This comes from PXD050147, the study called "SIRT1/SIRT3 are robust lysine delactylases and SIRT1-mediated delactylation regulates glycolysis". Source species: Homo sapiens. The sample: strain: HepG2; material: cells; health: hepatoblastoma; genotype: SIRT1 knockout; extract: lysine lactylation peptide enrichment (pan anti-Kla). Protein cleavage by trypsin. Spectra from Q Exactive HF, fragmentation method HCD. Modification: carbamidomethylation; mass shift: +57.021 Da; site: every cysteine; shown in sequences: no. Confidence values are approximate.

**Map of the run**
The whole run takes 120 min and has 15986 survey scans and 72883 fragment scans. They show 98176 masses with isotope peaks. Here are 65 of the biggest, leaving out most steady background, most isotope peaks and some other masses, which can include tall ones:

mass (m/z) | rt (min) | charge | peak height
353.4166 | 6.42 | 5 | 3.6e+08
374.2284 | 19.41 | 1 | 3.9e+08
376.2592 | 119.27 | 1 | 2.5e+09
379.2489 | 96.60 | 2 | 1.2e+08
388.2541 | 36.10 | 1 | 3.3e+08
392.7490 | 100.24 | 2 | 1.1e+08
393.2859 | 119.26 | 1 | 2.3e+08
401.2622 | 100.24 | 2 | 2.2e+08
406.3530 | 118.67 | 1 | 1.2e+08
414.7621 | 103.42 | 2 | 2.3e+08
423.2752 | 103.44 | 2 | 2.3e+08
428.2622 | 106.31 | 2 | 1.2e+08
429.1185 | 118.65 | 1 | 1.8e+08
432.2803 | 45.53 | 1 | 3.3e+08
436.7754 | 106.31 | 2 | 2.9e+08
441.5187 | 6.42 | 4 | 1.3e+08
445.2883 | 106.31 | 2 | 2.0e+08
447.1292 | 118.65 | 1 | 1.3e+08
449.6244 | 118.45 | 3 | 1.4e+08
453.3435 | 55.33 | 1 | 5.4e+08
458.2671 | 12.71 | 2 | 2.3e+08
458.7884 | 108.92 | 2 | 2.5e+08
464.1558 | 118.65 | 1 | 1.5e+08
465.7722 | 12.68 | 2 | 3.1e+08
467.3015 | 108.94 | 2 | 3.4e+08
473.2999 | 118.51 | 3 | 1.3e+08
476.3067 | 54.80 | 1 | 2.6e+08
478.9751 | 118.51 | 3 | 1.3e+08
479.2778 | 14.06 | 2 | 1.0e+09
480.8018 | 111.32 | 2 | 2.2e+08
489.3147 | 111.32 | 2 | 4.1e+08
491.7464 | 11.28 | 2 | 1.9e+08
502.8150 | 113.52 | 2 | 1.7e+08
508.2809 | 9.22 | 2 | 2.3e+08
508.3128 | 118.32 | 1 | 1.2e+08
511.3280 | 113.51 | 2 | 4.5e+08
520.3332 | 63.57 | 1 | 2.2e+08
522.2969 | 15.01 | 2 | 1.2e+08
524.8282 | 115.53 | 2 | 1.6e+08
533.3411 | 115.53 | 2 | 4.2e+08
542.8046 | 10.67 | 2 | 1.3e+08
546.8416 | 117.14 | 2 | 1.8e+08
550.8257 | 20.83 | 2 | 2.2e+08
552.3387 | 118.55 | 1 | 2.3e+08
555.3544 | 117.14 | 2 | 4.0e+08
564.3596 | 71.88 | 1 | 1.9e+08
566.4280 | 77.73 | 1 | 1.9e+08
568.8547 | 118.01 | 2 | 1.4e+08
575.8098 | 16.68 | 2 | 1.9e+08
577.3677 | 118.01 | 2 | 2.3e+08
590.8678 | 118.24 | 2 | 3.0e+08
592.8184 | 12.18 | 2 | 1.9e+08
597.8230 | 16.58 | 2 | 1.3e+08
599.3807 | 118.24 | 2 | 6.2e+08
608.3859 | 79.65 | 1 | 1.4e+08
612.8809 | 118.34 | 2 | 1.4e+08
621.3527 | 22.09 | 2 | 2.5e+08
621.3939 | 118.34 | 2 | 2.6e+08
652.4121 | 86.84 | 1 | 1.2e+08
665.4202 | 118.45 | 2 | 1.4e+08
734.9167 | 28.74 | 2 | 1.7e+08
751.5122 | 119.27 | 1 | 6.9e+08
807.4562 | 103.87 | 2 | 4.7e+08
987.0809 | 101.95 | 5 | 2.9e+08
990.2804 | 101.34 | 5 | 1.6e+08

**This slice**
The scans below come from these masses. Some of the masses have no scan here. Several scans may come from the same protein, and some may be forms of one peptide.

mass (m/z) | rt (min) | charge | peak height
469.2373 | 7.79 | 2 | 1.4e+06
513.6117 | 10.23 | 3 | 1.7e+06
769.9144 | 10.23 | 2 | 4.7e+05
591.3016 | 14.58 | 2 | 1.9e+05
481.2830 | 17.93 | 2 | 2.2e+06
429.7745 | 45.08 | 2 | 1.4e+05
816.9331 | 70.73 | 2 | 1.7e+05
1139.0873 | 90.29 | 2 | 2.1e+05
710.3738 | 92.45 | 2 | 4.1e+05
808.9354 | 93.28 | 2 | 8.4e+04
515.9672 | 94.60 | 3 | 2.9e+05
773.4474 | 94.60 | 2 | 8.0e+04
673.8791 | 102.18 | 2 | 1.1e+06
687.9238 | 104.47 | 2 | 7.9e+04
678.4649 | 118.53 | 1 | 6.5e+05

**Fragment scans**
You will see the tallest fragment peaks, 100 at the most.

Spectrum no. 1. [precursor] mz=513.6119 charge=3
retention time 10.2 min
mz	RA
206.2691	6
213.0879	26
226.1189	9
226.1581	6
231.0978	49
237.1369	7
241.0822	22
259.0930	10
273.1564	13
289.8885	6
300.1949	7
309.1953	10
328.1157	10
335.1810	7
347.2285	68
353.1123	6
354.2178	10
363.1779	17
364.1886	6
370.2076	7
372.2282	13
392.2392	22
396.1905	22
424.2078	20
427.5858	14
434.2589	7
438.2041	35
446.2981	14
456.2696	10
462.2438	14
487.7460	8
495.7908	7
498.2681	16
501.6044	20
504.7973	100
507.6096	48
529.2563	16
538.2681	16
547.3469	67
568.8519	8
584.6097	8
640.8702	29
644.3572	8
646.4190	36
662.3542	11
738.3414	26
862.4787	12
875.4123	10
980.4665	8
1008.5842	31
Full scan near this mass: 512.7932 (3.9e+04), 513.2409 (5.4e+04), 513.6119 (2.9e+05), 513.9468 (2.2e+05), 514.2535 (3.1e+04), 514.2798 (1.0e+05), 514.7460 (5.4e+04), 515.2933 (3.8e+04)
Interpreted peaks: 226.1189 internal PGA, 231.0978 a2+, 237.1369 internal HV, 241.0822 b2-H2O+, 259.0930 b2+, 273.1564 internal SGK, 300.1949 internal VK[+72.0211], 328.1157 b3-H2O+, 347.2285 y2+, 363.1779 internal PGAH, 370.2076 internal SGKP, 392.2392 y6++, 427.5858 y12+++, 438.2041 b9-H2O++, 446.2981 y3+, 456.2696 y8++, 462.2438 internal PGAHV, 495.7908 y9-H2O++, 504.7973 y9++, 507.6096 precursor-H2O+++, 538.2681 b11-H2O++, 547.3469 y4+, 640.8702 y12++, 646.4190 y5+, 738.3414 b8-H2O+, 875.4123 b9-H2O+, 1008.5842 y9+
Putative peptide: EESGKPGAHVTVK[+72.0211]K
Match probability: 0.65
Could also be: EESGKPGAHVTVKK[+72.0211] (0.05); other (0.30)
Localization is not certain.
From: Heterogeneous nuclear ribonucleoproteins A2/B1 (HNRNPA2B1, P22626), if the peptide is right

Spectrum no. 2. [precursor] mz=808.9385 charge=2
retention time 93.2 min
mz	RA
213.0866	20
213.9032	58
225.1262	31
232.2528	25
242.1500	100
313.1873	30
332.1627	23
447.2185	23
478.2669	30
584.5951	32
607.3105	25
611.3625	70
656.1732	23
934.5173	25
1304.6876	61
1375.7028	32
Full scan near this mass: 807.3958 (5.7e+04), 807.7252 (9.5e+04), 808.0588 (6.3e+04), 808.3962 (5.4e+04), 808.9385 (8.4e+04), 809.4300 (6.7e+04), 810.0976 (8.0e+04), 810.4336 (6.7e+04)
Interpreted peaks: 213.0866 internal PD, 225.1262 b2-NH3+, 242.1500 b2+, 313.1873 b3+, 332.1627 internal K[+72.0211]M, 478.2669 y3+, 607.3105 y4+, 934.5173 y7+, 1304.6876 y11+, 1375.7028 y12+
Putative peptide: LQAPDSATLLEK[+72.0211]MK
Match probability: 0.35
Could also be: other (0.65)
From: PHD finger protein 23 (PHF23, Q9BUL5), if the peptide is right

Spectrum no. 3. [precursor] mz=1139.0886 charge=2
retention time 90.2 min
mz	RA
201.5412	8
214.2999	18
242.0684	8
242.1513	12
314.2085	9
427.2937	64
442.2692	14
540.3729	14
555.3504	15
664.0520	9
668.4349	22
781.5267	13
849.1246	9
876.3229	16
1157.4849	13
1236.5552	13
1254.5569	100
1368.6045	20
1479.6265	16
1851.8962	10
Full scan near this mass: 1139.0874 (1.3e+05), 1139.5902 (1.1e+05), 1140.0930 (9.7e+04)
Interpreted peaks: 242.1513 internal LQ, 314.2085 internal LK[+72.0211], 427.2937 b3+, 442.2692 internal K[+72.0211]LQ, 540.3729 b4+, 555.3504 internal LK[+72.0211]LQ, 668.4349 b5+, 781.5267 b6+, 876.3229 y9+, 1157.4849 y12+, 1236.5552 y13-H2O+, 1254.5569 y13+, 1368.6045 y14+, 1479.6265 y15-NH3+
Putative peptide: LLK[+72.0211]LQLQNPPAIHGSGSGSCQ
Match probability: 0.40
Could also be: other (0.60)
From: Kinetochore-associated protein DSN1 homolog (DSN1, Q9H410), if the peptide is right

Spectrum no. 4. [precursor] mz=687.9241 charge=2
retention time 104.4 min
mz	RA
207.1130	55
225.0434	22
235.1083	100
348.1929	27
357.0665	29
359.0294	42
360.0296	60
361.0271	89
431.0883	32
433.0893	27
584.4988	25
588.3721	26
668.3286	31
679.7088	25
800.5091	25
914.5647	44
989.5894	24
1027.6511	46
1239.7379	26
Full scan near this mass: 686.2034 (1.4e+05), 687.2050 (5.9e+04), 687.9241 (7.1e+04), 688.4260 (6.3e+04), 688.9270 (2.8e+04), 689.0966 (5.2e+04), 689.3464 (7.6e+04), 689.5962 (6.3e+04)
Interpreted peaks: 207.1130 a2+, 235.1083 b2+, 348.1929 b3+, 588.3721 y4+, 914.5647 y7+, 1027.6511 y8+
Putative peptide: AYILNLVK[+72.0211]QIK
Match probability: 0.65
Could also be: AYILNLVKQIK[+72.0211] (0.10); other (0.25)
Localization is not certain.
From: T-complex protein 1 subunit delta (CCT4, P50991), if the peptide is right

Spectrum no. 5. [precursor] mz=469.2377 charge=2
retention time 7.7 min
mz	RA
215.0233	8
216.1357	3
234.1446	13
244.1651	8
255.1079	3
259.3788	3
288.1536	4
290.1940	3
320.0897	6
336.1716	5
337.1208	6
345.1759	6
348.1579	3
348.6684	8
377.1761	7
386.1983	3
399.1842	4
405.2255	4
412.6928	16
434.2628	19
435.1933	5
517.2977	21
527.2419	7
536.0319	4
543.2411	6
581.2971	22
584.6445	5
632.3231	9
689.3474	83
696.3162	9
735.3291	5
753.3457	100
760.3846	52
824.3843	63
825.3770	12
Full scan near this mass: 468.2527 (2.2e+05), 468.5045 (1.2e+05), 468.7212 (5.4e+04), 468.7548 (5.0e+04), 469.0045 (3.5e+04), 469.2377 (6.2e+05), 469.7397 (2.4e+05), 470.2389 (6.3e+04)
Interpreted peaks: 216.1357 y2-H2O+, 234.1446 y2+, 288.1536 internal K[+72.0211]S, 320.0897 internal GDM[+15.9949], 345.1759 y6-CH4SO++, 348.1579 internal M[+15.9949]K[+72.0211], 348.6684 y5++, 377.1761 y6++, 412.6928 y7++, 434.2628 y3+, 435.1933 internal M[+15.9949]K[+72.0211]S, 517.2977 y4-CH4SO+, 581.2971 y4+, 632.3231 y5-CH4SO+, 689.3474 y6-CH4SO+, 696.3162 y5+, 735.3291 y6-H2O+, 753.3457 y6+, 760.3846 y7-CH4SO+, 824.3843 y7+
Putative peptide: LAGDM[+15.9949]K[+72.0211]SK
Match probability: 0.75
Could also be: other (0.25)
From: Nucleosome assembly protein 1-like 4 (NAP1L4, Q99733), if the peptide is right

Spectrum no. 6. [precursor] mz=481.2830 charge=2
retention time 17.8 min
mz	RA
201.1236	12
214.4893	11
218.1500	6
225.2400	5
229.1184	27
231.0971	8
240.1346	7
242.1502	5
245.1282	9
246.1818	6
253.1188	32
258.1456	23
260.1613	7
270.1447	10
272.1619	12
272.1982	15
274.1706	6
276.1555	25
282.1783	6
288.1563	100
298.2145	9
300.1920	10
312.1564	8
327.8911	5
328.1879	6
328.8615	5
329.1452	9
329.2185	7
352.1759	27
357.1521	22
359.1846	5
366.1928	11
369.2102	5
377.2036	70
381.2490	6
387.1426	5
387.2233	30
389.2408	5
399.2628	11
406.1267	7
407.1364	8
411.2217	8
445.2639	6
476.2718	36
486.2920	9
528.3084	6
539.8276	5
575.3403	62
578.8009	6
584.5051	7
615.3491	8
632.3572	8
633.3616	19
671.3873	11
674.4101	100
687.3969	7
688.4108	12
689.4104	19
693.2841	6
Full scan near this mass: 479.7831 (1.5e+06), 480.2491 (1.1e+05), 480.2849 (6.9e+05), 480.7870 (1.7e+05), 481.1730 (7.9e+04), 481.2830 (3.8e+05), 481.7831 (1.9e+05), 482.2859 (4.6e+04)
Interpreted peaks: 201.1236 internal VT, 231.0971 internal TE, 258.1456 y2-H2O+, 260.1613 a2+, 270.1447 b2-H2O+, 272.1982 internal K[+72.0211]V-CO, 276.1555 y2+, 288.1563 b2+, 298.2145 internal VVV, 300.1920 internal K[+72.0211]V, 369.2102 b3-H2O+, 377.2036 y3+, 387.2233 b3+, 399.2628 internal K[+72.0211]VV, 476.2718 y4+, 486.2920 b4+, 575.3403 y5+, 674.4101 y6+
Putative peptide: SK[+72.0211]VVVTEK
Match probability: 0.75
Could also be: other (0.25)
From: Nucleosome assembly protein 1-like 4 (NAP1L4, Q99733), if the peptide is right

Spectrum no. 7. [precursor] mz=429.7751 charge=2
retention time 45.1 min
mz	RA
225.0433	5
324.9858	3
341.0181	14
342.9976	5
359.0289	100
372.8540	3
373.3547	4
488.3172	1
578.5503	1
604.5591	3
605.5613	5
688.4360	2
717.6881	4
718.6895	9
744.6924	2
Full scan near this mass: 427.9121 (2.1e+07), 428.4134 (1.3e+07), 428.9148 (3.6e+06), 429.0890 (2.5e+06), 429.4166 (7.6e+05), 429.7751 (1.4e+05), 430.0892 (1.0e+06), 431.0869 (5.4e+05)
Interpreted peaks: 488.3172 y3+, 688.4360 y5+
Putative peptide: LGSLLK[+72.0211]R
Match probability: 0.40
Could also be: other (0.60)
From: NACHT, LRR and PYD domains-containing protein 7 (NLRP7, Q8WX94) (or a close relative), if the peptide is right

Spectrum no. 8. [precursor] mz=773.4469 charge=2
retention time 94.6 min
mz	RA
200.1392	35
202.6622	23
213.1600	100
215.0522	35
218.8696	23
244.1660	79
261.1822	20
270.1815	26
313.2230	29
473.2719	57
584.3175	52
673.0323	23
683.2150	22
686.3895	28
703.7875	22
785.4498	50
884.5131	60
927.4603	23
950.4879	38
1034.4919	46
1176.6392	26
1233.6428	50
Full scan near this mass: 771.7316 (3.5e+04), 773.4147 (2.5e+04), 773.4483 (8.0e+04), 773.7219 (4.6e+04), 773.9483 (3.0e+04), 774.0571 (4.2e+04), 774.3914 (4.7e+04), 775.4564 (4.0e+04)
Interpreted peaks: 200.1392 b2+, 244.1660 y2+, 313.2230 b3+, 950.4879 y8+, 1176.6392 y10+, 1233.6428 y11+
Putative peptide: AKIGLIQFCLSAPK
Match probability: 0.90
From: T-complex protein 1 subunit delta (CCT4, P50991)

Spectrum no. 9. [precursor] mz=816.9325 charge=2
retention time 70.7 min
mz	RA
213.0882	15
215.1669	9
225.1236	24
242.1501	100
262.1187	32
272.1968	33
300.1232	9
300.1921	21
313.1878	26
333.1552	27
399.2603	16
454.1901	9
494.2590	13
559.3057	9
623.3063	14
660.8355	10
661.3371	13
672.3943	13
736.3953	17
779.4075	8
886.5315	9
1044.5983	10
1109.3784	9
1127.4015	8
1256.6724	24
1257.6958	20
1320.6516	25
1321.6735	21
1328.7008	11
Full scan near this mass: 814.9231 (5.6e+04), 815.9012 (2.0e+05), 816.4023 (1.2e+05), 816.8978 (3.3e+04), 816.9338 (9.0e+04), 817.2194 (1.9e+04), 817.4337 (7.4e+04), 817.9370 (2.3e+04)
Interpreted peaks: 213.0882 internal PD, 225.1236 b2-NH3+, 242.1501 b2+, 313.1878 b3+, 399.2603 internal ATLL, 494.2590 y3+, 559.3057 y4-CH4SO+, 623.3063 y4+, 660.8355 y11++, 661.3371 y11++ M+1, 672.3943 y5-CH4SO+, 736.3953 y5+, 1044.5983 y9-CH4SO+, 1256.6724 y11-CH4SO+, 1320.6516 y11+, 1321.6735 b12-H2O+
Putative peptide: LQAPDSATLLEK[+72.0211]M[+15.9949]K
Match probability: 0.40
Could also be: other (0.60)
From: PHD finger protein 23 (PHF23, Q9BUL5), if the peptide is right

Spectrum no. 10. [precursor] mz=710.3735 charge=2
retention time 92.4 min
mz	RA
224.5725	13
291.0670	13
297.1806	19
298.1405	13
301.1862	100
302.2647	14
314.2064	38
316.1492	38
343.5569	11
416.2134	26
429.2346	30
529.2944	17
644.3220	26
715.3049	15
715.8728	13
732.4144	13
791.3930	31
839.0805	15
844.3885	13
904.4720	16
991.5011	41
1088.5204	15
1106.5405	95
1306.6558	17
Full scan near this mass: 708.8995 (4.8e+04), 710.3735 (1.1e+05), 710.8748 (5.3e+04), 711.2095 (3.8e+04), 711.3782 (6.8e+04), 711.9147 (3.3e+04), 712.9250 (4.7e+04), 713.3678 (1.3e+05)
Interpreted peaks: 297.1806 b2-NH3+, 301.1862 y3+, 314.2064 b2+, 316.1492 internal K[+72.0211]D, 416.2134 y4+, 429.2346 b3+, 529.2944 y5+, 644.3220 y6+, 791.3930 y7+, 904.4720 y8+, 991.5011 y9+, 1088.5204 y10-H2O+, 1106.5405 y10+, 1306.6558 y11+
Putative peptide: LK[+72.0211]DSLFDLDGPK
Match probability: 0.90
From: PHD finger protein 23 (PHF23, Q9BUL5)

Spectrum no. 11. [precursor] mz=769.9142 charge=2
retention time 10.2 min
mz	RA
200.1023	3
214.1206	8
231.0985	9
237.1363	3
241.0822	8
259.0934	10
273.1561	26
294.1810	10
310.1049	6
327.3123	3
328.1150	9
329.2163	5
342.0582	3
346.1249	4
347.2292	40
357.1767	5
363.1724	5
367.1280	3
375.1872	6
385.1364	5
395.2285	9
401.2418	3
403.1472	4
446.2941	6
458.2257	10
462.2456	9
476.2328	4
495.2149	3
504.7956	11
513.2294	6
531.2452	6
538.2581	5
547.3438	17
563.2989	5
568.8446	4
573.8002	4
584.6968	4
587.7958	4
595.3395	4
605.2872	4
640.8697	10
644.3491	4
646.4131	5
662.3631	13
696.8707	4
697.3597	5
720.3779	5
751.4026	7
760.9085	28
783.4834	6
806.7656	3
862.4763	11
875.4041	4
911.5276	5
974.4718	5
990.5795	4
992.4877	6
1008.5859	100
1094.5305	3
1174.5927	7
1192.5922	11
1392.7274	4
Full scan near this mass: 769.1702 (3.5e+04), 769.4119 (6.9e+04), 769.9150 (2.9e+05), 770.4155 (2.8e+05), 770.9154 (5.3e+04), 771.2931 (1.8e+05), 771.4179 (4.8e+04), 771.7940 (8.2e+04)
Interpreted peaks: 231.0985 a2+, 237.1363 internal HV, 241.0822 b2-H2O+, 259.0934 b2+, 273.1561 internal SGK, 328.1150 b3-H2O+, 329.2163 y2-H2O+, 346.1249 b3+, 347.2292 y2+, 385.1364 b4-H2O+, 401.2418 internal TVK[+72.0211], 403.1472 b4+, 446.2941 y3+, 462.2456 internal PGAHV, 504.7956 y9++, 513.2294 b5-H2O+, 531.2452 b5+, 538.2581 b11-H2O++, 547.3438 y4+, 563.2989 internal PGAHVT, 568.8446 y10++, 587.7958 b12-H2O++, 640.8697 y12++, 646.4131 y5+, 696.8707 b13++, 760.9085 precursor-H2O++, 783.4834 y6+, 875.4041 b9-H2O+, 911.5276 y8+, 974.4718 b10-H2O+, 990.5795 y9-H2O+, 992.4877 b10+, 1008.5859 y9+, 1174.5927 b12-H2O+, 1192.5922 b12+, 1392.7274 b13+
Putative peptide: EESGKPGAHVTVK[+72.0211]K
Match probability: 0.75
Could also be: other (0.25)
From: Heterogeneous nuclear ribonucleoproteins A2/B1 (HNRNPA2B1, P22626), if the peptide is right

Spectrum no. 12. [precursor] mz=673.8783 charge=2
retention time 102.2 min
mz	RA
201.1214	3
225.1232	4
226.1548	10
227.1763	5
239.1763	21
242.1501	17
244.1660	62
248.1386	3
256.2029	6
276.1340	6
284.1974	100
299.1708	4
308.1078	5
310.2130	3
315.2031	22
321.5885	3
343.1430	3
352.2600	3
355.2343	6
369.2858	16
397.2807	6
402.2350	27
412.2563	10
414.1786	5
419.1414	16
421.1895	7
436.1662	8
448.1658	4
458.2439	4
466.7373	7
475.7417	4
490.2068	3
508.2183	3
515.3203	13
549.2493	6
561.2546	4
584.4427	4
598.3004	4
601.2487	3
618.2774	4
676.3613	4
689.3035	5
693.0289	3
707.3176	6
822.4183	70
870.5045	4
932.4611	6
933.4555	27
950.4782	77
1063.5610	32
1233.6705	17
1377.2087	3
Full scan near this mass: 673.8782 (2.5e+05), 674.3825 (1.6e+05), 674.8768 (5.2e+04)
Interpreted peaks: 226.1548 y2-H2O+, 227.1763 internal LI, 242.1501 internal IQ, 244.1660 y2+, 248.1386 internal QF-CO, 256.2029 a3+, 276.1340 internal QF, 284.1974 b3+, 308.1078 internal FC, 315.2031 y3+, 355.2343 internal LIQ, 369.2858 a4+, 397.2807 b4+, 402.2350 y4+, 412.2563 internal GLIQ, 421.1895 internal FCL, 436.1662 internal QFC, 466.7373 y8-H2O++, 475.7417 y8++, 515.3203 y5+, 549.2493 internal IQFC, 822.4183 y7+, 932.4611 y8-H2O+, 933.4555 y8-NH3+, 950.4782 y8+, 1063.5610 y9+, 1233.6705 y11+
Putative peptide: IGLIQFCLSAPK
Match probability: 0.99
From: T-complex protein 1 subunit delta (CCT4, P50991)

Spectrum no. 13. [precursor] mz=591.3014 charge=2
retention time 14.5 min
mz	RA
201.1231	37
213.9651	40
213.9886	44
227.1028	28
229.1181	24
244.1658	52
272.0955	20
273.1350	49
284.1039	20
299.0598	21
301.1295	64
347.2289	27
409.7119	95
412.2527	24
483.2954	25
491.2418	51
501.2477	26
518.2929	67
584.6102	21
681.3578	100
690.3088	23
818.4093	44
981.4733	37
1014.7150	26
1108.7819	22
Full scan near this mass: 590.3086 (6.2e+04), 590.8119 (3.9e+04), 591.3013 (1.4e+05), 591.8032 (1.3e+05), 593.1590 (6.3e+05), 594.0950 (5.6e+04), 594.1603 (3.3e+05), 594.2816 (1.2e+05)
Interpreted peaks: 201.1231 b2+, 273.1350 internal YH-CO, 301.1295 internal YH, 347.2289 y2+, 409.7119 y6++, 491.2418 y7++, 501.2477 b4+, 518.2929 y4+, 681.3578 y5+, 818.4093 y6+, 981.4733 y7+
Putative peptide: SIYHYGNK[+72.0211]K
Match probability: 0.80
Could also be: SIYHYGNKK[+72.0211] (0.05)
Localization is not certain.
From: Lariat debranching enzyme (DBR1, Q9UK59)

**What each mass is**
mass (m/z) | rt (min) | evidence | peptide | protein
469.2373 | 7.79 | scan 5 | LAGDM[+15.9949]K[+72.0211]SK (uncertain) | NAP1L4, if the peptide is right
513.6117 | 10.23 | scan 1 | EESGKPGAHVTVK[+72.0211]K (uncertain) | HNRNPA2B1, if the peptide is right
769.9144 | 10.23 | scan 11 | EESGKPGAHVTVK[+72.0211]K (uncertain) | HNRNPA2B1, if the peptide is right
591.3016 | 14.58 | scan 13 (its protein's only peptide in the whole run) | SIYHYGNK[+72.0211]K (site uncertain) | DBR1 (rests on one peptide)
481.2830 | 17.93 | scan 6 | SK[+72.0211]VVVTEK (uncertain) | NAP1L4, if the peptide is right
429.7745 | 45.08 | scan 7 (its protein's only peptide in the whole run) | LGSLLK[+72.0211]R (only a guess) | NLRP7 (or a close relative), if the peptide is right (rests on one peptide)
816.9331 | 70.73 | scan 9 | LQAPDSATLLEK[+72.0211]M[+15.9949]K (only a guess) | PHF23, if the peptide is right
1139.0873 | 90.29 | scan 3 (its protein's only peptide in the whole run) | LLK[+72.0211]LQLQNPPAIHGSGSGSCQ (only a guess) | DSN1, if the peptide is right (rests on one peptide)
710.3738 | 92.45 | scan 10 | LK[+72.0211]DSLFDLDGPK | PHF23
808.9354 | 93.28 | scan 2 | LQAPDSATLLEK[+72.0211]MK (only a guess) | PHF23, if the peptide is right
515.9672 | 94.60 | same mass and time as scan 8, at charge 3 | AKIGLIQFCLSAPK | CCT4
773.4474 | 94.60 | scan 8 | AKIGLIQFCLSAPK | CCT4
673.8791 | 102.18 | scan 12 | IGLIQFCLSAPK | CCT4
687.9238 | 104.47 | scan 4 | AYILNLVK[+72.0211]QIK (uncertain) | CCT4, if the peptide is right
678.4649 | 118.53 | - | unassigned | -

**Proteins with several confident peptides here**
- Scans 8 and 12: 2 peptides of T-complex protein 1 subunit delta (CCT4, P50991). These scans cover residues 244-257 of its 539 residues. Scan 4 may belong here too.